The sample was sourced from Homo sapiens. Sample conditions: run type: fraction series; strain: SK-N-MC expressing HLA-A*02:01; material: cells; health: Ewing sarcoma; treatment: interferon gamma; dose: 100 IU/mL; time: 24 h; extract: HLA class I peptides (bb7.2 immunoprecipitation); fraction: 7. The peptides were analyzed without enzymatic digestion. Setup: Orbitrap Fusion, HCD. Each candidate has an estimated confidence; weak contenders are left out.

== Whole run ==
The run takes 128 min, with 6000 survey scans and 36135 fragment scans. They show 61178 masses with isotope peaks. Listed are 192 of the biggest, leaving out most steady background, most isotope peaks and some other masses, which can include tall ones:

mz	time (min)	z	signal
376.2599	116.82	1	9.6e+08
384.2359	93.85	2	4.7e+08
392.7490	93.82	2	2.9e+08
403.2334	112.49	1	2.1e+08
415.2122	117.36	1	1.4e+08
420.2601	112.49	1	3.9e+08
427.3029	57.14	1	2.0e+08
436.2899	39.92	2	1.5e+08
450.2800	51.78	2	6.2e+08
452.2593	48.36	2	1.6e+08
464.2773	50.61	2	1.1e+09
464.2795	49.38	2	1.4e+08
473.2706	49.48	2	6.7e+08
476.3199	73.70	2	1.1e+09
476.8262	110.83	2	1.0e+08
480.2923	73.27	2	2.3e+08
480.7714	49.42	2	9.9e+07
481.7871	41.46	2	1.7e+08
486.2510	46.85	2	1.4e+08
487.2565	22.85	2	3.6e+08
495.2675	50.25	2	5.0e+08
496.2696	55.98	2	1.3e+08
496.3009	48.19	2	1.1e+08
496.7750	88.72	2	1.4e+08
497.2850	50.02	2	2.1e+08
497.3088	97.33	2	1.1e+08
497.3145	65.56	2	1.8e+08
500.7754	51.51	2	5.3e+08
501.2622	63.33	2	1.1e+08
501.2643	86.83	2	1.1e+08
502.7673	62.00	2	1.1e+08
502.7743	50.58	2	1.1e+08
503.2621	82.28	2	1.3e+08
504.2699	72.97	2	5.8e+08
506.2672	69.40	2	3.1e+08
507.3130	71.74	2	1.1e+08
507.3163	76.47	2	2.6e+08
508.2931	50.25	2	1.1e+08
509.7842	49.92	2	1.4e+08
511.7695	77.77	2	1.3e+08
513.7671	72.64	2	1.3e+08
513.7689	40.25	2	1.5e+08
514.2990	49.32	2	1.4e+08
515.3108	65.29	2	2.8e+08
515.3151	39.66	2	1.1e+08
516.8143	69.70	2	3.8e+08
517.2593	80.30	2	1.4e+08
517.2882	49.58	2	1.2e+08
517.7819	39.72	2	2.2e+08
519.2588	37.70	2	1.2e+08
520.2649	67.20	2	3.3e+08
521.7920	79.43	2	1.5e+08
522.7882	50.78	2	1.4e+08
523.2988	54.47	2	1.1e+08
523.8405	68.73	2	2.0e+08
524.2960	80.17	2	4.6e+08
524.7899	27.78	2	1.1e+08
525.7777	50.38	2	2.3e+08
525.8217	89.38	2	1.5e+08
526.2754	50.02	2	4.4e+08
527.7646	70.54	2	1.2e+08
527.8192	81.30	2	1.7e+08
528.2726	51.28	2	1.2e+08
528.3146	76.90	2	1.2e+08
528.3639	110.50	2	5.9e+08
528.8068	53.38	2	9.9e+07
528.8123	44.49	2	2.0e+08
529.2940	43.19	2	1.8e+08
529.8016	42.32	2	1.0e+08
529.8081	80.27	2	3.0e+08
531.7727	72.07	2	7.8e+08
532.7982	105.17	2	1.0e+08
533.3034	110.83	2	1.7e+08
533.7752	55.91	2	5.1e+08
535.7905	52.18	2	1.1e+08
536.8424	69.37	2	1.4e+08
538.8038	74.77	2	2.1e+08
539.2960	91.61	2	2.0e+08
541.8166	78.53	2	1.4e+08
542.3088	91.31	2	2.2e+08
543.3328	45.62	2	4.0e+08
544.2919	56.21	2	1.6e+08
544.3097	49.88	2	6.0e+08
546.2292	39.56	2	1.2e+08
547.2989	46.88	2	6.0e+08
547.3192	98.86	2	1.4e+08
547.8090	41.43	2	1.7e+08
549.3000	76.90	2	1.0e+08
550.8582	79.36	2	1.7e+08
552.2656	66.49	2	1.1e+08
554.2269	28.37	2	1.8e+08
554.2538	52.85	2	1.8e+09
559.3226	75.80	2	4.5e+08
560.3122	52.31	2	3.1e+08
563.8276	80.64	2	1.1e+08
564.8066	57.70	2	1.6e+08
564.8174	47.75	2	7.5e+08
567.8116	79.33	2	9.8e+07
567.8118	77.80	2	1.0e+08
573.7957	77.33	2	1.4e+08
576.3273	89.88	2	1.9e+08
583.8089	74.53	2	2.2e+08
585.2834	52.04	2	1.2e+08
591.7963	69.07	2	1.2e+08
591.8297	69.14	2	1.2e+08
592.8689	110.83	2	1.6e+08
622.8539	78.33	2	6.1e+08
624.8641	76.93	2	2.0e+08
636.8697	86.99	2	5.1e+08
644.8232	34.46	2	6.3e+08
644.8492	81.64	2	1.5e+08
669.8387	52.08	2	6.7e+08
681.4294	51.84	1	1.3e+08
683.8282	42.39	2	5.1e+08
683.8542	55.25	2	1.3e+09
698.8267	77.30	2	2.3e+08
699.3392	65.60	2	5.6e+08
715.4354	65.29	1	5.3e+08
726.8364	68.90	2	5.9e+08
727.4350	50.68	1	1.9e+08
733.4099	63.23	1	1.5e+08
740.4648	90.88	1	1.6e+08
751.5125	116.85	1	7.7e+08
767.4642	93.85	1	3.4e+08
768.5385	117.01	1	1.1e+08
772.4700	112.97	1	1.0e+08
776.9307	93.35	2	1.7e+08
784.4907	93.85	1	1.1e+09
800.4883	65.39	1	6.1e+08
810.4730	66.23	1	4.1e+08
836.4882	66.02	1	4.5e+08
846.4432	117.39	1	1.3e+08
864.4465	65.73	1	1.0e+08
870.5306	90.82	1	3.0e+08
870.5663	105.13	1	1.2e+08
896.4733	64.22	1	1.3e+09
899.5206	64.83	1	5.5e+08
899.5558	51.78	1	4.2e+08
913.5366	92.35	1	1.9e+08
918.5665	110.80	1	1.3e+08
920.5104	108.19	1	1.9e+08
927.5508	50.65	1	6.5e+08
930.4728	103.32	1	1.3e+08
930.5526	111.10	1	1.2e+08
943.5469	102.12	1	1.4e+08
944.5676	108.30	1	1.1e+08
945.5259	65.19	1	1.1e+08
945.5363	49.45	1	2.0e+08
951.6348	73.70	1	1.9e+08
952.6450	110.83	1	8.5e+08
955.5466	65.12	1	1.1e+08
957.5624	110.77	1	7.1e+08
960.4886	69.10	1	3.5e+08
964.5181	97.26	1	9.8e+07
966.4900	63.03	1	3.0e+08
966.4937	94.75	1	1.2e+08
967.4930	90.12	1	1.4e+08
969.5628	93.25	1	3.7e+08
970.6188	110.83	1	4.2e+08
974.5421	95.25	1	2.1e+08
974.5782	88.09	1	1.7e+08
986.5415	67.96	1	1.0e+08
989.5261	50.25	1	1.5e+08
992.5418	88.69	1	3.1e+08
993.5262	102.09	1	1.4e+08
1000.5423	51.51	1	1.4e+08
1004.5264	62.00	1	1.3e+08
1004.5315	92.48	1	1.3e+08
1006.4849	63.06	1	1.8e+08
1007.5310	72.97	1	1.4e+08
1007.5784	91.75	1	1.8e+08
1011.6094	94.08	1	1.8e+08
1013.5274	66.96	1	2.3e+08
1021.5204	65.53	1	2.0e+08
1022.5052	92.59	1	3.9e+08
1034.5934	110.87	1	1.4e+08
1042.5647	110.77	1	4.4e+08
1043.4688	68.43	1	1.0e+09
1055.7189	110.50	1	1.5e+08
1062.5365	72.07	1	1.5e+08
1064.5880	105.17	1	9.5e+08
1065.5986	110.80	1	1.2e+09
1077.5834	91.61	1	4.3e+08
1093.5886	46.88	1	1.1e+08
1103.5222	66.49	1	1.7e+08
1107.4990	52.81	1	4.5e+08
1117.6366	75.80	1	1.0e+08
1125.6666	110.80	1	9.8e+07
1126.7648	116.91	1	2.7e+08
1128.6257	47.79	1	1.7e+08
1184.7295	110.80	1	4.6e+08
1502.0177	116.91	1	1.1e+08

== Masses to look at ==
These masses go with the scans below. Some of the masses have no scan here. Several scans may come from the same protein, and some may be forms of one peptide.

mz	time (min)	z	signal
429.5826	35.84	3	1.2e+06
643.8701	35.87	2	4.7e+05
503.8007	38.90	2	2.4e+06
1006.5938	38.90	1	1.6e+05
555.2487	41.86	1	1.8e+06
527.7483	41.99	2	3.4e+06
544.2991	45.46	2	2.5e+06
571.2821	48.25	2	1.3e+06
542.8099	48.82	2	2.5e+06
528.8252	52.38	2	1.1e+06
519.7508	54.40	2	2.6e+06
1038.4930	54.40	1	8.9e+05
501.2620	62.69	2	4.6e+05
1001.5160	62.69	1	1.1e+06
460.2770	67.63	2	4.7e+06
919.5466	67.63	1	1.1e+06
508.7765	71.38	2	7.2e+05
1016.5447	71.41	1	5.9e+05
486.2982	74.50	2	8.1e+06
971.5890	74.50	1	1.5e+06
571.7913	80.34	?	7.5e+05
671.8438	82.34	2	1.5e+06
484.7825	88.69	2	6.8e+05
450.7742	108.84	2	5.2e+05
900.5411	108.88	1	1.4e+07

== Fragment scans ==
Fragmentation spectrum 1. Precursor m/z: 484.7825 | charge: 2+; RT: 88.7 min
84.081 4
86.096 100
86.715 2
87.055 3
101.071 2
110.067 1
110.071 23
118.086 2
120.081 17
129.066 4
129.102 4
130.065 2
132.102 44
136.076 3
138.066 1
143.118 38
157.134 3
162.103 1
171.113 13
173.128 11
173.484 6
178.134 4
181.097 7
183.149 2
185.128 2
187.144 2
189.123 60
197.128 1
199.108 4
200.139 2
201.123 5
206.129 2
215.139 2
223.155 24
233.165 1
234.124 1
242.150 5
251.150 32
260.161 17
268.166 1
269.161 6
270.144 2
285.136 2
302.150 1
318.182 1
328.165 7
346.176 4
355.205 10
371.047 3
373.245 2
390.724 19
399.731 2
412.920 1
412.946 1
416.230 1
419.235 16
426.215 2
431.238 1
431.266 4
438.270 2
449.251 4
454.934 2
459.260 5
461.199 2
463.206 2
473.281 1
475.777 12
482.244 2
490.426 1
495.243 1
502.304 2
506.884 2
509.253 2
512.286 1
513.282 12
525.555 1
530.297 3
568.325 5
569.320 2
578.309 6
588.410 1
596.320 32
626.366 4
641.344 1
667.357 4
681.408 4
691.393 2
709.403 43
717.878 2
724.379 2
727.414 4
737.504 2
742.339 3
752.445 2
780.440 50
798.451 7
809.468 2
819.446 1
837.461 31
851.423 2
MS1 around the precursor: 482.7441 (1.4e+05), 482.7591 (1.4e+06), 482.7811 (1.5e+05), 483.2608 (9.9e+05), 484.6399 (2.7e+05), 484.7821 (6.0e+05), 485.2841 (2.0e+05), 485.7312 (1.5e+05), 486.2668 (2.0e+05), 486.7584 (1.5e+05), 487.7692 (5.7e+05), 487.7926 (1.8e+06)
Top candidate: HLPTFLAGL
Est. probability: 0.99
Protein: Protein NLRC5 (NLRC5, Q86WI3)
Ion assignments:
| m/z | ion |
|---|---|
| 86.096 | imm(L/I) |
| 101.071 | AG-CO internal |
| 110.071 | imm(H) |
| 120.081 | imm(F) |
| 129.066 | AG internal |
| 132.102 | y1 |
| 157.134 | LA-CO internal |
| 171.113 | y2-H2O |
| 181.097 | PT-H2O internal |
| 185.128 | LA internal |
| 189.123 | y2 |
| 199.108 | PT internal |
| 223.155 | a2 |
| 242.150 | y3-H2O |
| 251.150 | b2 |
| 260.161 | y3 |
| 328.165 | PTF-H2O internal |
| 346.176 | PTF internal |
| 355.205 | b6²⁺ |
| 373.245 | y4 |
| 390.724 | b7²⁺ |
| 419.235 | b8²⁺ |
| 431.238 | b4-H2O |
| 449.251 | b4 |
| 459.260 | LPTF internal |
| 475.777 | precursor-H2O²⁺ |
| 530.297 | PTFLA internal |
| 568.325 | a5 |
| 578.309 | b5-H2O |
| 596.320 | b5 |
| 681.408 | a6 |
| 691.393 | b6-H2O |
| 709.403 | b6 |
| 752.445 | a7 |
| 780.440 | b7 |
| 809.468 | a8 |
| 819.446 | b8-H2O |
| 837.461 | b8 |

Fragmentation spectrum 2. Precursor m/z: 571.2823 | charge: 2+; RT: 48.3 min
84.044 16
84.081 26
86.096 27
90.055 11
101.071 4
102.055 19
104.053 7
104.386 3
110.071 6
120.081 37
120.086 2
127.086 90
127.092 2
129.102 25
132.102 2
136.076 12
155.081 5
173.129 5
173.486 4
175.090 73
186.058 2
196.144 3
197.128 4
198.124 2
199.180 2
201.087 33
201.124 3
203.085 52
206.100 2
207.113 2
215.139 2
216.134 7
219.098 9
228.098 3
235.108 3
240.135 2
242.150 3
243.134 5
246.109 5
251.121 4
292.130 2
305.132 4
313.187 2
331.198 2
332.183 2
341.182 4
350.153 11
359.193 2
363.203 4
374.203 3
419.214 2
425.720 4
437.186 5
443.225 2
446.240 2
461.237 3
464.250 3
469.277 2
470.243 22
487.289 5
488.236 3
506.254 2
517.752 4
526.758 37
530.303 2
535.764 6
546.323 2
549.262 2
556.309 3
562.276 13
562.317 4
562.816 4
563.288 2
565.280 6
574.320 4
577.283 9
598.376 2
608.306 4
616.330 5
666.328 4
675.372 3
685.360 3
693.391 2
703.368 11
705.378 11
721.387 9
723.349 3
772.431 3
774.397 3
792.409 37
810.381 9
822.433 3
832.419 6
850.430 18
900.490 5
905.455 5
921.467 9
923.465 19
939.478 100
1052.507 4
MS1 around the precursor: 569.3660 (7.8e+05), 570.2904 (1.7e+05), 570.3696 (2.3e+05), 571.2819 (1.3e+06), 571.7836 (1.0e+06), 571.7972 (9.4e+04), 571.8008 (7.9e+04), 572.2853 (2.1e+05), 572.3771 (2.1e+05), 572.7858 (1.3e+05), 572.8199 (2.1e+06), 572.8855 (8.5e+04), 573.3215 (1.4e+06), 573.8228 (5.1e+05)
Top candidate: AMFSKTGSLEA
Est. probability: 0.99
Protein: Proteasome activator complex subunit 4 (PSME4, Q14997)
Ion assignments:
| m/z | ion |
|---|---|
| 84.044 | imm(E-H2O) |
| 84.081 | imm(K-NH3) |
| 86.096 | imm(L/I) |
| 90.055 | y1 |
| 102.055 | imm(E) |
| 104.053 | imm(M) |
| 120.081 | imm(F) |
| 173.129 | SL-CO internal |
| 175.090 | a2 |
| 198.124 | SK-H2O internal |
| 201.087 | y2-H2O |
| 201.124 | SL internal |
| 203.085 | b2 |
| 207.113 | FS-CO internal |
| 215.139 | LE-CO internal |
| 216.134 | SK internal |
| 219.098 | y2 |
| 228.098 | TGS-H2O internal |
| 235.108 | FS internal |
| 243.134 | LE internal |
| 246.109 | TGS internal |
| 332.183 | y3 |
| 350.153 | b3 |
| 359.193 | TGSL internal |
| 363.203 | FSK internal |
| 374.203 | SKTG internal |
| 419.214 | y4 |
| 437.186 | b4 |
| 461.237 | y9-H2O²⁺ |
| 464.250 | FSKT internal |
| 470.243 | y9²⁺ |
| 517.752 | b10-H2O²⁺ |
| 526.758 | b10²⁺ |
| 535.764 | y10²⁺ |
| 562.276 | precursor-H2O²⁺ |
| 565.280 | b5 |
| 577.283 | y6 |
| 666.328 | b6 |
| 705.378 | y7 |
| 723.349 | b7 |
| 774.397 | y8-H2O |
| 792.409 | y8 |
| 810.381 | b8 |
| 905.455 | b9-H2O |
| 921.467 | y9-H2O |
| 923.465 | b9 |
| 939.478 | y9 |
| 1052.507 | b10 |

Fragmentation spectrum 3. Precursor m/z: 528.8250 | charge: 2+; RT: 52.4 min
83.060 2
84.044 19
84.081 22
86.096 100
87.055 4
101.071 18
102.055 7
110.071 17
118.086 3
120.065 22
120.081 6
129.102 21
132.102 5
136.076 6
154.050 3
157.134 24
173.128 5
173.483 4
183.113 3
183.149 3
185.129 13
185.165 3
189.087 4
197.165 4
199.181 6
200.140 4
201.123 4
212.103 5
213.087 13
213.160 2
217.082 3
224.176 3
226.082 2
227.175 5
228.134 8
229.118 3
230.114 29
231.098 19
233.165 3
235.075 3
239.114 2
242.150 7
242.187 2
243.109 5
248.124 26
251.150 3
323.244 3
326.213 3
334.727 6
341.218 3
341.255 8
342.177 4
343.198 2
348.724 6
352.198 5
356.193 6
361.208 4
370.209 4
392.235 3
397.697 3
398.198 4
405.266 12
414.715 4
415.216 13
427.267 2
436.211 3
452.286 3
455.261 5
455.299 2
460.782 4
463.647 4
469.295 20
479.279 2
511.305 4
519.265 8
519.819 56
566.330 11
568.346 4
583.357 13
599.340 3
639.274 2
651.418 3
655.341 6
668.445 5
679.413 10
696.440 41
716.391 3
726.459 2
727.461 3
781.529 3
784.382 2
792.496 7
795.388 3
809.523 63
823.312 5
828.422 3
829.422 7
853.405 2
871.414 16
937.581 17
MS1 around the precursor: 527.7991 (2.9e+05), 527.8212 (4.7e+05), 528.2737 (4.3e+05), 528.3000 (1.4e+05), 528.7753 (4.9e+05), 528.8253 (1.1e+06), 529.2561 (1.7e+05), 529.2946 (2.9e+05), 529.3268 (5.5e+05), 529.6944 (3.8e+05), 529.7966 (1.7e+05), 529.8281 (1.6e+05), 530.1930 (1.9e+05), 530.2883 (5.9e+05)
Top candidate: KLVQNIIQT
Est. probability: 0.99
Protein: A-kinase anchor protein 12 (AKAP12, Q02952)
Ion assignments:
| m/z | ion |
|---|---|
| 84.044 | imm(Q-NH3) |
| 84.081 | imm(K-NH3) |
| 86.096 | imm(L/I) |
| 87.055 | imm(N) |
| 101.071 | imm(Q) |
| 102.055 | y1-H2O |
| 120.065 | y1 |
| 185.165 | LV-CO internal |
| 199.181 | II-CO internal |
| 200.140 | VQ-CO internal |
| 213.160 | LV internal |
| 224.176 | b2-H2O |
| 227.175 | II internal |
| 228.134 | VQ internal |
| 230.114 | y2-H2O |
| 231.098 | y2-NH3 |
| 242.150 | IQ internal |
| 242.187 | b2 |
| 243.109 | QN internal |
| 248.124 | y2 |
| 323.244 | b3-H2O |
| 341.218 | LVQ internal |
| 341.255 | b3 |
| 342.177 | VQN internal |
| 343.198 | y3-H2O |
| 348.724 | b6²⁺ |
| 356.193 | QNI internal |
| 361.208 | y3 |
| 405.266 | b7²⁺ |
| 452.286 | b4-NH3 |
| 455.261 | LVQN internal |
| 460.782 | b8-NH3²⁺ |
| 469.295 | b8²⁺ |
| 519.819 | precursor-H2O²⁺ |
| 566.330 | b5-NH3 |
| 583.357 | b5 |
| 668.445 | a6 |
| 679.413 | b6-NH3 |
| 696.440 | b6 |
| 716.391 | y6 |
| 781.529 | a7 |
| 792.496 | b7-NH3 |
| 809.523 | b7 |
| 937.581 | b8 |
Probable second peptide in the scan: ALSEGDIHTL (2+, m/z 528.27): y1 132.102, b2 185.129, y3 370.209, y6 655.341, y7 784.382, y8 871.414

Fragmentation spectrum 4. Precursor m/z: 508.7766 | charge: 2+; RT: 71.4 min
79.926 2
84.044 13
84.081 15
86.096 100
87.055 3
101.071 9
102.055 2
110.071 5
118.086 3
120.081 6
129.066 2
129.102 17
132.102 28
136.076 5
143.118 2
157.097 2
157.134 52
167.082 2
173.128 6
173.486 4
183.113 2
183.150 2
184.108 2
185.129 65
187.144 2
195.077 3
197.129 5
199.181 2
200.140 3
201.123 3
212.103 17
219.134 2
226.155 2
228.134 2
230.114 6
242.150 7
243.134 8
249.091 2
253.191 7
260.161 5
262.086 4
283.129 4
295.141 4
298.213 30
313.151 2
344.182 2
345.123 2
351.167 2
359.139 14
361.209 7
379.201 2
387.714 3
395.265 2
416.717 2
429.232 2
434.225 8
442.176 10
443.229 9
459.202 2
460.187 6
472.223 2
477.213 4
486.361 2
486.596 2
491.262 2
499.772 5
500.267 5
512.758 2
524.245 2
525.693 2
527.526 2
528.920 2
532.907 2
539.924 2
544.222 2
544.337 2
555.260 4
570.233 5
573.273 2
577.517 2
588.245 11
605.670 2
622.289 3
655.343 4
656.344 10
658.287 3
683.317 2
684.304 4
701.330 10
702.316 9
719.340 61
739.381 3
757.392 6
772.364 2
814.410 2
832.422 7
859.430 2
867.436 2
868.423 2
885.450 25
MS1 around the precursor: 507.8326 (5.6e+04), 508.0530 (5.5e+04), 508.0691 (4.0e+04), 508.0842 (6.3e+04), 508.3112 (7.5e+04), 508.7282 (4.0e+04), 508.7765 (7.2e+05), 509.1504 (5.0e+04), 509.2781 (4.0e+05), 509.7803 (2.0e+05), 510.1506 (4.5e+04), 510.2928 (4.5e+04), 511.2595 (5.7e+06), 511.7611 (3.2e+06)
Top candidate: ALLPNM[Oxidation]TQL
Est. probability: 0.99
Protein: Protein NLRC5 (NLRC5, Q86WI3)
Ion assignments:
| m/z | ion |
|---|---|
| 84.044 | imm(Q-NH3) |
| 86.096 | imm(L/I) |
| 87.055 | imm(N) |
| 101.071 | imm(Q) |
| 132.102 | y1 |
| 157.134 | a2 |
| 184.108 | PN-CO internal |
| 185.129 | b2 |
| 212.103 | PN internal |
| 230.114 | TQ internal |
| 242.150 | y2-H2O |
| 243.134 | y2-NH3 |
| 249.091 | M[Oxidation]T internal |
| 260.161 | y2 |
| 262.086 | NM[Oxidation] internal |
| 298.213 | b3 |
| 344.182 | y3-NH3 |
| 359.139 | PNM[Oxidation] internal |
| 361.209 | y3 |
| 395.265 | b4 |
| 460.187 | PNM[Oxidation]T internal |
| 472.223 | LPNM[Oxidation] internal |
| 499.772 | precursor-H2O²⁺ |
| 500.267 | precursor-NH3²⁺ |
| 588.245 | PNM[Oxidation]TQ internal |
| 622.289 | y5 |
| 655.343 | y6-CH4SO |
| 656.344 | b6 |
| 701.330 | y6-H2O |
| 702.316 | y6-NH3 |
| 719.340 | y6 |
| 739.381 | b7-H2O |
| 757.392 | b7 |
| 814.410 | y7-H2O |
| 832.422 | y7 |
| 867.436 | b8-H2O |
| 868.423 | b8-NH3 |
| 885.450 | b8 |

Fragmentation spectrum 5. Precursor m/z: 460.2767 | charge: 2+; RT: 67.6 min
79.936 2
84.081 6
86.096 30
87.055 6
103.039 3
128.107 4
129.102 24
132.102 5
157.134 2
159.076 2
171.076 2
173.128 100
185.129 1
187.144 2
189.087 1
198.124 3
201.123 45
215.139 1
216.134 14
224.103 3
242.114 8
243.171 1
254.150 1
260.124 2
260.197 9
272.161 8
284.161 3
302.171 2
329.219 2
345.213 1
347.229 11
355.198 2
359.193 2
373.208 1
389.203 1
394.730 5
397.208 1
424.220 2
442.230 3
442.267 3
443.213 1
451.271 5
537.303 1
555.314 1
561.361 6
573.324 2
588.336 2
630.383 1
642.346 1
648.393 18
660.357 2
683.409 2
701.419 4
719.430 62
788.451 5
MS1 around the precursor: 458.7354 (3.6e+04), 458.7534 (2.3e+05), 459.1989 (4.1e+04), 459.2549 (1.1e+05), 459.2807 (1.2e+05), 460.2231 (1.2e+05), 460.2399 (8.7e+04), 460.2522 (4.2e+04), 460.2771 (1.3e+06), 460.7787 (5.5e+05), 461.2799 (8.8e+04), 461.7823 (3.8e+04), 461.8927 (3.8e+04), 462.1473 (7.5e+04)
Top candidate: SLASTLSKL
Est. probability: 0.99
Protein: G patch domain-containing protein 8 (GPATCH8, Q9UKJ3)
Ion assignments:
| m/z | ion |
|---|---|
| 84.081 | imm(K-NH3) |
| 86.096 | imm(L/I) |
| 132.102 | y1 |
| 157.134 | LA-CO internal |
| 159.076 | AS internal |
| 171.076 | ST-H2O internal |
| 173.128 | a2 |
| 185.129 | LA internal |
| 187.144 | TL-CO internal |
| 189.087 | ST internal |
| 198.124 | SK-H2O internal |
| 201.123 | b2 |
| 215.139 | TL internal |
| 216.134 | SK internal |
| 242.114 | AST-H2O internal |
| 243.171 | y2-NH3 |
| 254.150 | b3-H2O |
| 260.124 | AST internal |
| 260.197 | y2 |
| 272.161 | b3 |
| 284.161 | STL-H2O internal |
| 302.171 | STL internal |
| 329.219 | y3-H2O |
| 347.229 | y3 |
| 359.193 | b4 |
| 373.208 | LAST internal |
| 389.203 | STLS internal |
| 394.730 | b8²⁺ |
| 442.230 | b5-H2O |
| 451.271 | precursor-H2O²⁺ |
| 555.314 | b6-H2O |
| 561.361 | y5 |
| 573.324 | b6 |
| 630.383 | y6-H2O |
| 642.346 | b7-H2O |
| 648.393 | y6 |
| 660.357 | b7 |
| 701.419 | y7-H2O |
| 719.430 | y7 |
| 788.451 | b8 |

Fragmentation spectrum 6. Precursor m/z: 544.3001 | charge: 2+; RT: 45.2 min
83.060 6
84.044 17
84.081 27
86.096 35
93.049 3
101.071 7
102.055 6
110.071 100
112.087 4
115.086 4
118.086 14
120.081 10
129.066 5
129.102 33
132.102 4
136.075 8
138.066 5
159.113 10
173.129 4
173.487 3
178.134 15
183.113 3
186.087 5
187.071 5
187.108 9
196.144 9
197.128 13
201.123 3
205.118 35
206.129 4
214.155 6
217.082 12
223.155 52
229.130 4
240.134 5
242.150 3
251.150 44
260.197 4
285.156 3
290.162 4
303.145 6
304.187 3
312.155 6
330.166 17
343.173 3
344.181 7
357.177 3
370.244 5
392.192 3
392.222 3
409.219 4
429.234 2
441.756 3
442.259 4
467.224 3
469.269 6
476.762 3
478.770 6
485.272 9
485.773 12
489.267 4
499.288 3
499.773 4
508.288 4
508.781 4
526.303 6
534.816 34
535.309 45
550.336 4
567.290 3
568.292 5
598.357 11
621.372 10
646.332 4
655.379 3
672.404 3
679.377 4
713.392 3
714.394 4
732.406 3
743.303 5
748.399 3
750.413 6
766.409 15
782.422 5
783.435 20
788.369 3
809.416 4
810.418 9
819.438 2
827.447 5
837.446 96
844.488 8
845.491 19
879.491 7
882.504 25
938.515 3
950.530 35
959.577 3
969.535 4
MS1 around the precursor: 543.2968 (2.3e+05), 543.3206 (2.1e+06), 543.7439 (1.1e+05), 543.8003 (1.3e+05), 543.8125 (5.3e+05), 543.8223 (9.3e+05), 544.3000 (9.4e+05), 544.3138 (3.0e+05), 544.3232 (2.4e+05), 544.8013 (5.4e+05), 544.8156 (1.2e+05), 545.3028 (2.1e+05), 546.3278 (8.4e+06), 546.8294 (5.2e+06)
Top candidate: HLSELVYRA
Est. probability: 0.99
Protein: Nebulin (NEB, P20929)
Ion assignments:
| m/z | ion |
|---|---|
| 84.044 | imm(E-H2O) |
| 86.096 | imm(L/I) |
| 102.055 | imm(E) |
| 110.071 | imm(H) |
| 112.087 | imm(R-NH3) |
| 136.075 | imm(Y) |
| 223.155 | a2 |
| 229.130 | y2-NH3 |
| 251.150 | b2 |
| 312.155 | LSE-H2O internal |
| 330.166 | LSE internal |
| 392.192 | y3-NH3 |
| 409.219 | y3 |
| 429.234 | SELV internal |
| 467.224 | b4 |
| 499.773 | b8²⁺ |
| 508.288 | y4 |
| 621.372 | y5 |
| 679.377 | b6 |
| 732.406 | y6-H2O |
| 750.413 | y6 |
| 819.438 | y7-H2O |
| 837.446 | y7 |
| 950.530 | y8 |
Probable second peptide in the scan: KLQEVGQVSV (2+, m/z 543.81): y1 118.086, y2 205.118, y3 304.187, b3 370.244, y5 489.267, b4 499.288, b5 598.357, b6 655.379, b7 783.435, b8 882.504, b9 969.535

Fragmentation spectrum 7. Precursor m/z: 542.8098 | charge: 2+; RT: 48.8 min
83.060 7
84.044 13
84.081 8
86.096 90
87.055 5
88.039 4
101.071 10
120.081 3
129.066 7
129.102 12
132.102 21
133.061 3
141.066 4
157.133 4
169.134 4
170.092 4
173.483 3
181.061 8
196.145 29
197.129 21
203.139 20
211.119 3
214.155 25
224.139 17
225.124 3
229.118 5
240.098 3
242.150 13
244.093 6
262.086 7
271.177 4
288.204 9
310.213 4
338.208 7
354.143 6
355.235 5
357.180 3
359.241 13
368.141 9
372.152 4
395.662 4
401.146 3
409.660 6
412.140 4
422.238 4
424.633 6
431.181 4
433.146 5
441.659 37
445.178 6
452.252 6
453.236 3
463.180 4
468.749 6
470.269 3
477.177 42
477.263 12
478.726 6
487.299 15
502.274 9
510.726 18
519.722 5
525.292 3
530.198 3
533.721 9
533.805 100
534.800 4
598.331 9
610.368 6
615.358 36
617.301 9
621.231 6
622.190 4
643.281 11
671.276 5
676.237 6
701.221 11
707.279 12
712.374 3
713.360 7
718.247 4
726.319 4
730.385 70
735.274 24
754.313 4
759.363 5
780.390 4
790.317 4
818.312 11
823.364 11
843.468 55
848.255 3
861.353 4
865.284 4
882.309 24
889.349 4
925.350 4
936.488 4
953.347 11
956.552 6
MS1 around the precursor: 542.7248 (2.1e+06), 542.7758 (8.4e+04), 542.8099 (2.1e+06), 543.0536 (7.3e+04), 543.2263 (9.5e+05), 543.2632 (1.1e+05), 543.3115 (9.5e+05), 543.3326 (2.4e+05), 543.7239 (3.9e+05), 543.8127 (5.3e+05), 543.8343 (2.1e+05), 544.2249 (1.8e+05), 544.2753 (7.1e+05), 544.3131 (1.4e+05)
Top candidate: QLIDQQARL
Est. probability: 0.99
Protein: UPF0500 protein C1orf216 (C1orf216, Q8TAB5)
Ion assignments:
| m/z | ion |
|---|---|
| 84.044 | imm(Q-NH3) |
| 86.096 | imm(L/I) |
| 88.039 | imm(D) |
| 101.071 | a1 |
| 132.102 | y1 |
| 214.155 | a2 |
| 224.139 | b2-H2O |
| 225.124 | b2-NH3 |
| 229.118 | ID internal |
| 242.150 | b2 |
| 244.093 | DQ internal |
| 271.177 | y2-NH3 |
| 288.204 | y2 |
| 338.208 | b3-NH3 |
| 355.235 | b3 |
| 357.180 | y6-NH3²⁺ |
| 359.241 | y3 |
| 372.152 | DQQ internal |
| 422.238 | y7²⁺ |
| 452.252 | b4-H2O |
| 453.236 | b4-NH3 |
| 468.749 | b8-NH3²⁺ |
| 477.263 | b8²⁺ |
| 487.299 | y4 |
| 533.805 | precursor-H2O²⁺ |
| 615.358 | y5 |
| 712.374 | y6-H2O |
| 713.360 | y6-NH3 |
| 730.385 | y6 |
| 780.390 | b7-NH3 |
| 843.468 | y7 |
| 936.488 | b8-NH3 |
| 956.552 | y8 |

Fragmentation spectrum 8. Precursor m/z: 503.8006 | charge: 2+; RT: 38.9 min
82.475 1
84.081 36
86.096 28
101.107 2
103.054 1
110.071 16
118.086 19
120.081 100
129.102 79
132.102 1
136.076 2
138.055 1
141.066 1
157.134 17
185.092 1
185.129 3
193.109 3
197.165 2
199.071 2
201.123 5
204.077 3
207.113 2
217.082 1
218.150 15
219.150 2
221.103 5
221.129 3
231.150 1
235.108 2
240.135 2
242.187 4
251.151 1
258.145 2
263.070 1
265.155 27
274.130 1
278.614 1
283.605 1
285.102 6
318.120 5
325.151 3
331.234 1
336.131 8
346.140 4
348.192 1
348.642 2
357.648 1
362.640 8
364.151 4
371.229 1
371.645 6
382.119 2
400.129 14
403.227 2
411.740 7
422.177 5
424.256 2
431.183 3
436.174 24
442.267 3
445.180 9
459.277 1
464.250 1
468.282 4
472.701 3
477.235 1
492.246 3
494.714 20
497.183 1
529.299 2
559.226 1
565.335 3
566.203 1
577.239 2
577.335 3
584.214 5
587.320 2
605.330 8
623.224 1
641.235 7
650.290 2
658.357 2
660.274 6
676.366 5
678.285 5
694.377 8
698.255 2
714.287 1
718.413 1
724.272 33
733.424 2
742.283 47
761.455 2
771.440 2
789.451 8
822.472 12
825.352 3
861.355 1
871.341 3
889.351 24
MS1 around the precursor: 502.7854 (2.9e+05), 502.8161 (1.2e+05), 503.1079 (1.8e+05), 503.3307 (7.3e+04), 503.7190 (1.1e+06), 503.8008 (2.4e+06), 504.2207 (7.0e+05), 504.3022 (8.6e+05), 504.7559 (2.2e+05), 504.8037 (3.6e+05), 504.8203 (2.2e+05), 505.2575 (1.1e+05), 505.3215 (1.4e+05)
Top candidate: ALKESFIKA
Est. probability: 0.99
Protein: L-aminoadipate-semialdehyde dehydrogenase-phosphopantetheinyl transferase (AASDHPPT, Q9NRN7)
Ion assignments:
| m/z | ion |
|---|---|
| 84.081 | imm(K-NH3) |
| 86.096 | imm(L/I) |
| 101.107 | imm(K) |
| 120.081 | imm(F) |
| 157.134 | a2 |
| 185.129 | b2 |
| 201.123 | y2-NH3 |
| 218.150 | y2 |
| 265.155 | b5²⁺ |
| 331.234 | y3 |
| 346.140 | ESF-H2O internal |
| 348.192 | SFI internal |
| 364.151 | ESF internal |
| 371.229 | LKE internal |
| 403.227 | y7-NH3²⁺ |
| 411.740 | y7²⁺ |
| 424.256 | b4-H2O |
| 442.267 | b4 |
| 459.277 | b8²⁺ |
| 468.282 | y8²⁺ |
| 477.235 | ESFI internal |
| 492.246 | KESF internal |
| 529.299 | b5 |
| 565.335 | y5 |
| 658.357 | b6-H2O |
| 676.366 | b6 |
| 694.377 | y6 |
| 761.455 | a7 |
| 771.440 | b7-H2O |
| 789.451 | b7 |
| 822.472 | y7 |
Probable second peptide in the scan: HM[Oxidation]DPSGTFV (2+, m/z 503.72): y1 118.086, b2 285.102, b3 400.129, b4 497.183, b5 584.214, b6 641.235, b7 742.283, b8 889.351

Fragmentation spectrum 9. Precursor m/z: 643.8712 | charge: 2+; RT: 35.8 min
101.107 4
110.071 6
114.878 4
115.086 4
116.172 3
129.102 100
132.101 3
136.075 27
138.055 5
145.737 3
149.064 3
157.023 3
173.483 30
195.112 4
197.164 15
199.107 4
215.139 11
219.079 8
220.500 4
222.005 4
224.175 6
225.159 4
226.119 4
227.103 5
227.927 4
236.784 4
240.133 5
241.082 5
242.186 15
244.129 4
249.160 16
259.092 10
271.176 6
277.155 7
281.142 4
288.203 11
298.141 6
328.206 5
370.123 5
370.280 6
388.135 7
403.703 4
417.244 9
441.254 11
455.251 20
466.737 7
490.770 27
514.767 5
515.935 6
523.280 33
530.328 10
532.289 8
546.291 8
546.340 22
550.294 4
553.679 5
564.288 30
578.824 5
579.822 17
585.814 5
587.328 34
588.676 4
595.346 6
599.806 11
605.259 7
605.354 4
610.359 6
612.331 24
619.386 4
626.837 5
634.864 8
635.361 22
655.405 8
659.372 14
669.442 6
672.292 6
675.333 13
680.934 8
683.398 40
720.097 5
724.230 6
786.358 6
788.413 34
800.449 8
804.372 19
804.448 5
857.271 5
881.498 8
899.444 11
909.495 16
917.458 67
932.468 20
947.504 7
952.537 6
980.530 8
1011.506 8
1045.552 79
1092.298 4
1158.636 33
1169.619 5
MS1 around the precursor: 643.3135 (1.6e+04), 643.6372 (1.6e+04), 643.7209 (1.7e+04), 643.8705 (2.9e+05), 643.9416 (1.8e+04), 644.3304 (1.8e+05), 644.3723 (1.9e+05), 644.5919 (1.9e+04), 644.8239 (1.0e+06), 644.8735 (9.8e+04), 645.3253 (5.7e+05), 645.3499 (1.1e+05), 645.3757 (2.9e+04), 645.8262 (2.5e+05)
Top candidate: KLKEEEIERL
Est. probability: 0.99
Protein: Homer protein homolog 1 (HOMER1, Q86YM7)
Ion assignments:
| m/z | ion |
|---|---|
| 101.107 | a1 |
| 132.101 | y1 |
| 224.175 | b2-H2O |
| 225.159 | b2-NH3 |
| 242.186 | b2 |
| 271.176 | y2-NH3 |
| 288.203 | y2 |
| 370.123 | EEE-H2O internal |
| 370.280 | b3 |
| 388.135 | EEE internal |
| 417.244 | y3 |
| 514.767 | y8-NH3²⁺ |
| 523.280 | y8²⁺ |
| 530.328 | y4 |
| 579.822 | y9²⁺ |
| 610.359 | b5-H2O |
| 634.864 | precursor-H2O²⁺ |
| 635.361 | precursor-NH3²⁺ |
| 659.372 | y5 |
| 788.413 | y6 |
| 899.444 | y7-H2O |
| 917.458 | y7 |
| 1045.552 | y8 |
| 1158.636 | y9 |

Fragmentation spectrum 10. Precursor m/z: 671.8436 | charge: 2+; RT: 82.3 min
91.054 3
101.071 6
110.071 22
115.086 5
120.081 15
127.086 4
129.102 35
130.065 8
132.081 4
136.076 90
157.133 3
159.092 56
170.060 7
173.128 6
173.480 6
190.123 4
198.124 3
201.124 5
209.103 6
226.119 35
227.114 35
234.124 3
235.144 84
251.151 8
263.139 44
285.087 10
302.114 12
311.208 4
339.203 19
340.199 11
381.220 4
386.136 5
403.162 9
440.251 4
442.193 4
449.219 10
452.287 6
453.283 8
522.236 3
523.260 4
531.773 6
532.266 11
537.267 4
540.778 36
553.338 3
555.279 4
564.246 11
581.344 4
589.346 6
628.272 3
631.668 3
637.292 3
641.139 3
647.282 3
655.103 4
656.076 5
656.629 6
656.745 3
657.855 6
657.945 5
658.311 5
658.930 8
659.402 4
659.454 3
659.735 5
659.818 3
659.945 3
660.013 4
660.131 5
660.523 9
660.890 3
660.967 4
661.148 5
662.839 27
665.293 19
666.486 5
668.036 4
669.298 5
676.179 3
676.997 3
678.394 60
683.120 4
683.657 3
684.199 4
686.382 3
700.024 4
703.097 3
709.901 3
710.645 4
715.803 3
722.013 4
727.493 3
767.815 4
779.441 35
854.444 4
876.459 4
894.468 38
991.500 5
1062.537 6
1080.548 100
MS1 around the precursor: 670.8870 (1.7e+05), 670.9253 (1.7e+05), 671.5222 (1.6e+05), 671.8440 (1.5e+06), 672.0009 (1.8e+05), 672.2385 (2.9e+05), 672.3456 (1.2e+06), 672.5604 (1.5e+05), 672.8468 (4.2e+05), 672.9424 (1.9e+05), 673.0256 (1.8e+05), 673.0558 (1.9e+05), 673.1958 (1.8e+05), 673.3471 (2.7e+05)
Top candidate: YVWDTPQILHA
Est. probability: 0.99
Protein: Nebulin (NEB, P20929)
Ion assignments:
| m/z | ion |
|---|---|
| 101.071 | imm(Q) |
| 110.071 | imm(H) |
| 136.076 | imm(Y) |
| 159.092 | imm(W) |
| 198.124 | PQ-CO internal |
| 209.103 | y2-H2O |
| 226.119 | PQ internal |
| 227.114 | y2 |
| 235.144 | a2 |
| 251.151 | LH internal |
| 263.139 | b2 |
| 302.114 | WD internal |
| 339.203 | PQI internal |
| 340.199 | y3 |
| 381.220 | y7-H2O²⁺ |
| 403.162 | WDT internal |
| 440.251 | TPQI internal |
| 442.193 | DTPQ internal |
| 449.219 | b3 |
| 452.287 | PQIL internal |
| 453.283 | y4 |
| 531.773 | y9-H2O²⁺ |
| 532.266 | y9-NH3²⁺ |
| 540.778 | y9²⁺ |
| 564.246 | b4 |
| 581.344 | y5 |
| 589.346 | PQILH internal |
| 647.282 | b5-H2O |
| 662.839 | precursor-H2O²⁺ |
| 665.293 | b5 |
| 678.394 | y6 |
| 779.441 | y7 |
| 876.459 | y8-H2O |
| 894.468 | y8 |
| 1062.537 | y9-H2O |
| 1080.548 | y9 |

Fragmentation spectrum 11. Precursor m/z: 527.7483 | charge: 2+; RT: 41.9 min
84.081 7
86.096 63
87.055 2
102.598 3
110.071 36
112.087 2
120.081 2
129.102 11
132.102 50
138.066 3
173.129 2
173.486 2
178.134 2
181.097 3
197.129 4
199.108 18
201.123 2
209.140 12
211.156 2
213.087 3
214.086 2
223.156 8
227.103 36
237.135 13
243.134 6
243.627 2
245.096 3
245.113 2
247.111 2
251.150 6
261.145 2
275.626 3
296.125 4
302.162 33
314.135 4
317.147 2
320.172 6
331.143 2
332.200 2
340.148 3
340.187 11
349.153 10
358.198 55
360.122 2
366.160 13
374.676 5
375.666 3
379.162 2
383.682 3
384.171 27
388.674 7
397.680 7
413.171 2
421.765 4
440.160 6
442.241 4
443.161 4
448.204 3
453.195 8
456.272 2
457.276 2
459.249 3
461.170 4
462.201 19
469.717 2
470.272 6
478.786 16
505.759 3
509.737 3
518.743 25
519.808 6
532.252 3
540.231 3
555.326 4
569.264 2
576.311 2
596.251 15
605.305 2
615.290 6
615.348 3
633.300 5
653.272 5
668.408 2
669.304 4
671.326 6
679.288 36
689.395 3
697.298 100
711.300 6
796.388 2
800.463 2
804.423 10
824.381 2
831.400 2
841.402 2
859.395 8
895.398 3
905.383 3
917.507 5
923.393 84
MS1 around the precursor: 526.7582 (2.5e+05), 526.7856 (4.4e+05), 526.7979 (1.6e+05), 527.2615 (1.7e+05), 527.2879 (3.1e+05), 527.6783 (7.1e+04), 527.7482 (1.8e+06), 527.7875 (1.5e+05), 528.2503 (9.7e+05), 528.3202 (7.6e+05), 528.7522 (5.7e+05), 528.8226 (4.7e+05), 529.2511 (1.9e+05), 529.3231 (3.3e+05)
Top candidate: HVM[Oxidation]PDTPEI
Est. probability: 0.99
Protein: Nebulin (NEB, P20929)
Ion assignments:
| m/z | ion |
|---|---|
| 86.096 | imm(L/I) |
| 110.071 | imm(H) |
| 132.102 | y1 |
| 181.097 | TP-H2O internal |
| 199.108 | TP internal |
| 209.140 | a2 |
| 213.087 | PD internal |
| 227.103 | PE internal |
| 237.135 | b2 |
| 243.134 | y2-H2O |
| 245.096 | M[Oxidation]P internal |
| 247.111 | VM[Oxidation] internal |
| 261.145 | y2 |
| 296.125 | PDT-H2O internal |
| 314.135 | PDT internal |
| 320.172 | b3-CH4SO |
| 340.148 | b6-H2O²⁺ |
| 340.187 | y3-H2O |
| 349.153 | b6²⁺ |
| 358.198 | y3 |
| 360.122 | M[Oxidation]PD internal |
| 366.160 | b3-H2O |
| 384.171 | b3 |
| 388.674 | b7-H2O²⁺ |
| 397.680 | b7²⁺ |
| 453.195 | b8-H2O²⁺ |
| 459.249 | y4 |
| 461.170 | M[Oxidation]PDT internal |
| 462.201 | b8²⁺ |
| 518.743 | precursor-H2O²⁺ |
| 532.252 | b5-CH4SO |
| 540.231 | PDTPE internal |
| 596.251 | b5 |
| 633.300 | b6-CH4SO |
| 669.304 | a6 |
| 671.326 | y6 |
| 679.288 | b6-H2O |
| 697.298 | b6 |
| 859.395 | b8-CH4SO |
| 895.398 | a8 |
| 905.383 | b8-H2O |
| 923.393 | b8 |

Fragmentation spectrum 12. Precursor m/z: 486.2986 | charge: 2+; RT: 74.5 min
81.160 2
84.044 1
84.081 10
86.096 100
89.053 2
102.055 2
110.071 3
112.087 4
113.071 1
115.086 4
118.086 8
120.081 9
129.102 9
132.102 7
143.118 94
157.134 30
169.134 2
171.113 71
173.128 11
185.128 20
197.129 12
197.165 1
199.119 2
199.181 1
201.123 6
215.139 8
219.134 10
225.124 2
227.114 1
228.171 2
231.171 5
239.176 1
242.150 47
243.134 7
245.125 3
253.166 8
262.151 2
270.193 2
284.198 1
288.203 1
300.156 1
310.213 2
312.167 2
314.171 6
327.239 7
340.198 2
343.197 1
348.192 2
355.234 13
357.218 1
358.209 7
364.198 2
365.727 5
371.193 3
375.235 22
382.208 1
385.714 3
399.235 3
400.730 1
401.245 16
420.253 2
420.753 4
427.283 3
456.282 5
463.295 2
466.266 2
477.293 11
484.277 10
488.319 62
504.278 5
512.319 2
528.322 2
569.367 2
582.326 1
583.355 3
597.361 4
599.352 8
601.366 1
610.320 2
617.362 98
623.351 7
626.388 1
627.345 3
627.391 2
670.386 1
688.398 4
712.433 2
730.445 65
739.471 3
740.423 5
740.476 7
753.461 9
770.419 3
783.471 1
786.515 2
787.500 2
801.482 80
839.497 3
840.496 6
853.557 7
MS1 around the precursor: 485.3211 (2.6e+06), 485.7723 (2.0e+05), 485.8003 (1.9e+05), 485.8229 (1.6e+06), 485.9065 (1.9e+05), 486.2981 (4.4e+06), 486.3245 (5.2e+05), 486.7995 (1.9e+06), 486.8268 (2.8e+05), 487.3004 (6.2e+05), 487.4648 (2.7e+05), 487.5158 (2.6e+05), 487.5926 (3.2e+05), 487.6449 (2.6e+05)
Top candidate: GLALEIRSL
Est. probability: 0.95
Protein: Transmembrane protein 205 (TMEM205, Q6UW68)
Ion assignments:
| m/z | ion |
|---|---|
| 84.044 | imm(E-H2O) |
| 86.096 | imm(L/I) |
| 102.055 | imm(E) |
| 112.087 | imm(R-NH3) |
| 132.102 | y1 |
| 143.118 | a2 |
| 157.134 | LA-CO internal |
| 171.113 | b2 |
| 185.128 | LA internal |
| 201.123 | y2-H2O |
| 215.139 | LE-CO internal |
| 219.134 | y2 |
| 225.124 | LE-H2O internal |
| 242.150 | b3 |
| 243.134 | LE internal |
| 270.193 | IR internal |
| 314.171 | ALE internal |
| 327.239 | a4 |
| 355.234 | b4 |
| 358.209 | y3-NH3 |
| 365.727 | y6²⁺ |
| 375.235 | y3 |
| 399.235 | EIR internal |
| 401.245 | y7²⁺ |
| 420.753 | b8²⁺ |
| 456.282 | a5 |
| 466.266 | b5-H2O |
| 477.293 | precursor-H2O²⁺ |
| 484.277 | b5 |
| 488.319 | y4 |
| 512.319 | LEIR internal |
| 569.367 | a6 |
| 597.361 | b6 |
| 599.352 | y5-H2O |
| 617.362 | y5 |
| 712.433 | y6-H2O |
| 730.445 | y6 |
| 753.461 | b7 |
| 783.471 | y7-H2O |
| 801.482 | y7 |
| 840.496 | b8 |

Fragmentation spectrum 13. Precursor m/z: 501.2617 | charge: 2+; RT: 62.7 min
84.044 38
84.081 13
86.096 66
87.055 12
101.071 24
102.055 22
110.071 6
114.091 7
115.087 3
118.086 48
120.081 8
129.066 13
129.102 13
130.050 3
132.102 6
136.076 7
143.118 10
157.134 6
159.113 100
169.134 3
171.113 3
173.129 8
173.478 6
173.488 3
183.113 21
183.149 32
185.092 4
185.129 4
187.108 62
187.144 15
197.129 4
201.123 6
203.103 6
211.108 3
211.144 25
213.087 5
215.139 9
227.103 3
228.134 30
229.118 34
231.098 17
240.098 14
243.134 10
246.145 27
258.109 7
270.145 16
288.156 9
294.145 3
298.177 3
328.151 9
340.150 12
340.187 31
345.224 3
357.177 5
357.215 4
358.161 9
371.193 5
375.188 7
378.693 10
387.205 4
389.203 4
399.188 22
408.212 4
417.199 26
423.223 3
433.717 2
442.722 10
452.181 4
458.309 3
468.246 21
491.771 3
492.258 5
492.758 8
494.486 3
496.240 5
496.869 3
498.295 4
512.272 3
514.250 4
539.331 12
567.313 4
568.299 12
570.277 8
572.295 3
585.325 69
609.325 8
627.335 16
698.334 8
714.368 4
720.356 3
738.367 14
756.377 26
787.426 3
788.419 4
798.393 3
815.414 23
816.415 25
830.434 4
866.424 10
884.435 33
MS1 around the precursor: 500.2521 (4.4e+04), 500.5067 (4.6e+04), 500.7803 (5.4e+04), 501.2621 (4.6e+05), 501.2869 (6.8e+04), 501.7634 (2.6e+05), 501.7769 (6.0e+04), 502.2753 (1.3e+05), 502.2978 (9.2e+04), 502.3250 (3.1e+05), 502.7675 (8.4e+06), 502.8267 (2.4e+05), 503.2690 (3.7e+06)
Top candidate: SVTEPLEQV
Est. probability: 0.99
Protein: A-kinase anchor protein 12 (AKAP12, Q02952)
Ion assignments:
| m/z | ion |
|---|---|
| 84.044 | imm(E-H2O) |
| 86.096 | imm(L/I) |
| 101.071 | imm(Q) |
| 102.055 | imm(E) |
| 118.086 | y1 |
| 159.113 | a2 |
| 173.129 | VT-CO internal |
| 183.113 | VT-H2O internal |
| 183.149 | PL-CO internal |
| 187.108 | b2 |
| 201.123 | VT internal |
| 203.103 | TE-CO internal |
| 211.144 | PL internal |
| 213.087 | TE-H2O internal |
| 215.139 | LE-CO internal |
| 227.103 | EP internal |
| 228.134 | y2-H2O |
| 229.118 | y2-NH3 |
| 231.098 | TE internal |
| 240.098 | EQ-H2O internal |
| 243.134 | LE internal |
| 246.145 | y2 |
| 258.109 | EQ internal |
| 270.145 | b3-H2O |
| 288.156 | b3 |
| 328.151 | TEP internal |
| 340.187 | EPL internal |
| 357.177 | y3-H2O |
| 358.161 | y3-NH3 |
| 371.193 | LEQ internal |
| 375.188 | y3 |
| 389.203 | a4 |
| 399.188 | b4-H2O |
| 417.199 | b4 |
| 468.246 | PLEQ internal |
| 492.258 | precursor-H2O²⁺ |
| 496.240 | b5-H2O |
| 514.250 | b5 |
| 567.313 | y5-H2O |
| 568.299 | y5-NH3 |
| 585.325 | y5 |
| 609.325 | b6-H2O |
| 627.335 | b6 |
| 714.368 | y6 |
| 738.367 | b7-H2O |
| 756.377 | b7 |
| 798.393 | y7-NH3 |
| 815.414 | y7 |
| 866.424 | b8-H2O |
| 884.435 | b8 |

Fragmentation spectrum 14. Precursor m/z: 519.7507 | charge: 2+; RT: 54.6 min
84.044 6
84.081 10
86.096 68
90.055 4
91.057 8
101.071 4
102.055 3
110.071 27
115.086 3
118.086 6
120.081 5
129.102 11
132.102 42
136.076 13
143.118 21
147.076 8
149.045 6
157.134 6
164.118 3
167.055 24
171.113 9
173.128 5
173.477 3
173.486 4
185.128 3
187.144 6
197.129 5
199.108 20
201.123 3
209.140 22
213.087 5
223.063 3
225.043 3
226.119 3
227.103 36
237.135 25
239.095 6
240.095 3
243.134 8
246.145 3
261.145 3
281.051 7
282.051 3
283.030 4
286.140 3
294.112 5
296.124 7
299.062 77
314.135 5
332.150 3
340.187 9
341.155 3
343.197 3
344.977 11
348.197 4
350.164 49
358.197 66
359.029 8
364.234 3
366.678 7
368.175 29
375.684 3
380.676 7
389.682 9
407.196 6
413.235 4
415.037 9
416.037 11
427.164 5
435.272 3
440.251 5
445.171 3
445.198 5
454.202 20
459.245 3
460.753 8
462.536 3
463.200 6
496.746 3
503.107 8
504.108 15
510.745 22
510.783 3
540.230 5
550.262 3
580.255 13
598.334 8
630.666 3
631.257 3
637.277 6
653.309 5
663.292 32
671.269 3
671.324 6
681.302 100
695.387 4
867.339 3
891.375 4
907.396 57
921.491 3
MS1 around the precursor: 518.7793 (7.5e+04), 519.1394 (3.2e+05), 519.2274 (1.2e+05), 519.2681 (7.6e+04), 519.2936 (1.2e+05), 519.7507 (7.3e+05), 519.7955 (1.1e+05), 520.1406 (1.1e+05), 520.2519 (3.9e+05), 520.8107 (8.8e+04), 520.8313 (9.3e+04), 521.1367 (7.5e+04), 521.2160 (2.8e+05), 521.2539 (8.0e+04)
Compared with scan 11, the neutral mass is about 16.00 Da lighter. Recurring here: scan 11's b2, y1, y2, y3, y4 and y6. Shifted by that mass, divided by the ion's charge: that scan's b3 to 368.175, b5 to 580.255, b6 to 681.302, b6²⁺ to 341.155, b7²⁺ to 389.682.
Top candidate: HVMPDTPEI
Est. probability: 0.99
Protein: Nebulin (NEB, P20929)
Ion assignments:
| m/z | ion |
|---|---|
| 84.044 | imm(E-H2O) |
| 86.096 | imm(L/I) |
| 102.055 | imm(E) |
| 110.071 | imm(H) |
| 132.102 | y1 |
| 171.113 | TP-CO internal |
| 199.108 | TP internal |
| 209.140 | a2 |
| 213.087 | PD internal |
| 227.103 | PE internal |
| 237.135 | b2 |
| 243.134 | y2-H2O |
| 261.145 | y2 |
| 296.124 | PDT-H2O internal |
| 314.135 | PDT internal |
| 332.150 | b6-H2O²⁺ |
| 340.187 | y3-H2O |
| 341.155 | b6²⁺ |
| 350.164 | b3-H2O |
| 358.197 | y3 |
| 368.175 | b3 |
| 380.676 | b7-H2O²⁺ |
| 389.682 | b7²⁺ |
| 445.198 | b8-H2O²⁺ |
| 454.202 | b8²⁺ |
| 459.245 | y4 |
| 510.745 | precursor-H2O²⁺ |
| 540.230 | PDTPE internal |
| 580.255 | b5 |
| 653.309 | y6-H2O |
| 663.292 | b6-H2O |
| 671.324 | y6 |
| 681.302 | b6 |
| 907.396 | b8 |

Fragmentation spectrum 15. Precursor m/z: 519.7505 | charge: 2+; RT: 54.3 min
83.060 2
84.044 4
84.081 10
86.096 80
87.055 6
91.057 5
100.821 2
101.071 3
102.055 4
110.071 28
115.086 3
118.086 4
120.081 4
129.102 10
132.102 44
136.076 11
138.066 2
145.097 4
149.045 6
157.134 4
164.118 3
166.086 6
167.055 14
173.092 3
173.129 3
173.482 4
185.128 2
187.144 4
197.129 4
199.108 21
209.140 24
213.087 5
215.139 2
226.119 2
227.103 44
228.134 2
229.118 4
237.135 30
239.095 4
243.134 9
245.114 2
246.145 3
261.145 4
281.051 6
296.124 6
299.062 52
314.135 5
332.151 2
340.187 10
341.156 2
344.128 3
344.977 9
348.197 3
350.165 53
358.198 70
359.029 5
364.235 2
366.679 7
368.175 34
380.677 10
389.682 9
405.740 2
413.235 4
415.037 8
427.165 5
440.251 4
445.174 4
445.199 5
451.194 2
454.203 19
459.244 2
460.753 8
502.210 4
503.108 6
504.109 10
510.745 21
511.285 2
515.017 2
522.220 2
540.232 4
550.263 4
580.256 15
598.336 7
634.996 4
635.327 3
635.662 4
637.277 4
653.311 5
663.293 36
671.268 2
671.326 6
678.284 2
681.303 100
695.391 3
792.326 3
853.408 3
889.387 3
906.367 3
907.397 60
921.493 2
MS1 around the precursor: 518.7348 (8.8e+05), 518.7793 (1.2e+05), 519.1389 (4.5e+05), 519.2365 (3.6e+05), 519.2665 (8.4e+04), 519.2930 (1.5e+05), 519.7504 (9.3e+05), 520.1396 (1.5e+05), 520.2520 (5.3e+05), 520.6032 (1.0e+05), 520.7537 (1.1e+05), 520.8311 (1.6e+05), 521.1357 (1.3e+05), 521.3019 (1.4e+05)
The same precursor as scan 14 and at about the same time. Recurring here: that scan's b7²⁺, b8, b8²⁺, y1, y2, y3, y4 and y6.
Top candidate: HVMPDTPEI
Est. probability: 0.99
Protein: Nebulin (NEB, P20929)
Ion assignments:
| m/z | ion |
|---|---|
| 84.044 | imm(E-H2O) |
| 86.096 | imm(L/I) |
| 102.055 | imm(E) |
| 110.071 | imm(H) |
| 132.102 | y1 |
| 199.108 | TP internal |
| 209.140 | a2 |
| 213.087 | PD internal |
| 227.103 | PE internal |
| 237.135 | b2 |
| 243.134 | y2-H2O |
| 261.145 | y2 |
| 296.124 | PDT-H2O internal |
| 314.135 | PDT internal |
| 332.151 | b6-H2O²⁺ |
| 340.187 | y3-H2O |
| 341.156 | b6²⁺ |
| 344.128 | MPD internal |
| 350.165 | b3-H2O |
| 358.198 | y3 |
| 368.175 | b3 |
| 380.677 | b7-H2O²⁺ |
| 389.682 | b7²⁺ |
| 445.174 | MPDT internal |
| 445.199 | b8-H2O²⁺ |
| 454.203 | b8²⁺ |
| 459.244 | y4 |
| 510.745 | precursor-H2O²⁺ |
| 540.232 | PDTPE internal |
| 580.256 | b5 |
| 653.311 | y6-H2O |
| 663.293 | b6-H2O |
| 671.326 | y6 |
| 681.303 | b6 |
| 889.387 | b8-H2O |
| 907.397 | b8 |

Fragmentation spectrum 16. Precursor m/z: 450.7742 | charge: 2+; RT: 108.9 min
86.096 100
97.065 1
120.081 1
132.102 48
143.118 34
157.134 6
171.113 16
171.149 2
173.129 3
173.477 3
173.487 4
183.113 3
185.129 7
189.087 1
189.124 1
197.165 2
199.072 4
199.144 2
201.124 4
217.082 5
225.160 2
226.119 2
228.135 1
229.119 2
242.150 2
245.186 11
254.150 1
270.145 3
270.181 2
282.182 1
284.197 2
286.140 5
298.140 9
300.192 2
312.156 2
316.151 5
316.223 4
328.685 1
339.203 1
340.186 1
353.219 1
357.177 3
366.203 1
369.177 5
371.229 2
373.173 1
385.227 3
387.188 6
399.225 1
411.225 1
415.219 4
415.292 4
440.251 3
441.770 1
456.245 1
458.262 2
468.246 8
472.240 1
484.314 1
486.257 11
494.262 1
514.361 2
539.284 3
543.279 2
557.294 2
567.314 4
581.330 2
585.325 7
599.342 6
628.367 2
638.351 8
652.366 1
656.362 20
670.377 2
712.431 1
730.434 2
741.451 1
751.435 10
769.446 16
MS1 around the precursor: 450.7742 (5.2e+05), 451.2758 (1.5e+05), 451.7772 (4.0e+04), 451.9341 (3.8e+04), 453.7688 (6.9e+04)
Top candidate: GLDTVVALL
Est. probability: 0.99
Protein: Mitochondrial-processing peptidase subunit alpha (PMPCA, Q10713)
Ion assignments:
| m/z | ion |
|---|---|
| 86.096 | imm(L/I) |
| 132.102 | y1 |
| 143.118 | a2 |
| 157.134 | AL-CO internal |
| 171.113 | b2 |
| 171.149 | VV-CO internal |
| 173.129 | TV-CO internal |
| 183.113 | TV-H2O internal |
| 185.129 | AL internal |
| 189.087 | DT-CO internal |
| 199.072 | DT-H2O internal |
| 199.144 | VV internal |
| 201.124 | TV internal |
| 217.082 | DT internal |
| 229.119 | LD internal |
| 245.186 | y2 |
| 270.181 | VVA internal |
| 282.182 | TVV-H2O internal |
| 284.197 | VAL internal |
| 286.140 | b3 |
| 298.140 | DTV-H2O internal |
| 300.192 | TVV internal |
| 316.151 | DTV internal |
| 316.223 | y3 |
| 369.177 | b4-H2O |
| 371.229 | TVVA internal |
| 387.188 | b4 |
| 415.219 | DTVV internal |
| 415.292 | y4 |
| 441.770 | precursor-H2O²⁺ |
| 458.262 | a5 |
| 468.246 | b5-H2O |
| 486.257 | b5 |
| 514.361 | y5 |
| 567.314 | b6-H2O |
| 585.325 | b6 |
| 628.367 | a7 |
| 638.351 | b7-H2O |
| 656.362 | b7 |
| 712.431 | y7-H2O |
| 730.434 | y7 |
| 741.451 | a8 |
| 751.435 | b8-H2O |
| 769.446 | b8 |

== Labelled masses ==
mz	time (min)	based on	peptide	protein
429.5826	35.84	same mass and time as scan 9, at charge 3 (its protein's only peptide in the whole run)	KLKEEEIERL	HOMER1 (rests on one peptide)
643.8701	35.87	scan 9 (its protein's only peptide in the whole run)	KLKEEEIERL	HOMER1 (rests on one peptide)
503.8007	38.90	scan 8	ALKESFIKA	AASDHPPT
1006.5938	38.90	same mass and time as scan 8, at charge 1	ALKESFIKA	AASDHPPT
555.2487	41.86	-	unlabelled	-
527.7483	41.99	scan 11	HVM[Oxidation]PDTPEI	NEB
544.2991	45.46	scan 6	HLSELVYRA	NEB
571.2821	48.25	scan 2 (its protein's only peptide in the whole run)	AMFSKTGSLEA	PSME4 (rests on one peptide)
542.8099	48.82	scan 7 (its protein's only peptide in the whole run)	QLIDQQARL	C1orf216 (rests on one peptide)
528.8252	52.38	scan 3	KLVQNIIQT	AKAP12
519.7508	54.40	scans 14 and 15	HVMPDTPEI	NEB
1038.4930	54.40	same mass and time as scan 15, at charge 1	HVMPDTPEI	NEB
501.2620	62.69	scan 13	SVTEPLEQV	AKAP12
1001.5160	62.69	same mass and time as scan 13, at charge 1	SVTEPLEQV	AKAP12
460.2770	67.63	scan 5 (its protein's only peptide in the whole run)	SLASTLSKL	GPATCH8 (rests on one peptide)
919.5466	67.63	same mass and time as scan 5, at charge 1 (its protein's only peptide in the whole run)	SLASTLSKL	GPATCH8 (rests on one peptide)
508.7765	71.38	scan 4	ALLPNM[Oxidation]TQL	NLRC5
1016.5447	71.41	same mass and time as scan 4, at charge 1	ALLPNM[Oxidation]TQL	NLRC5
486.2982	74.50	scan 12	GLALEIRSL	TMEM205
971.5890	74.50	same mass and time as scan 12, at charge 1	GLALEIRSL	TMEM205
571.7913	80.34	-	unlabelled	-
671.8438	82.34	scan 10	YVWDTPQILHA	NEB
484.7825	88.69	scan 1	HLPTFLAGL	NLRC5
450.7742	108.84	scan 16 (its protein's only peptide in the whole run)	GLDTVVALL	PMPCA (rests on one peptide)
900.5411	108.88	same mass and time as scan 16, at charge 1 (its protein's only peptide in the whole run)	GLDTVVALL	PMPCA (rests on one peptide)

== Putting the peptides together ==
- Scans 1 and 4: 2 peptides of Protein NLRC5 (NLRC5, Q86WI3). These scans cover residues 430-438 and 560-568 of its 1866 residues.
- Scans 3 and 13: 2 peptides of A-kinase anchor protein 12 (AKAP12, Q02952). These scans cover residues 917-925 and 1548-1556 of its 1782 residues.
- Scans 6, 10, 11, 14 and 15: 3 peptides of Nebulin (NEB, P20929). These scans cover residues 3707-3715, 6313-6323 and 6856-6864 of its 8525 residues.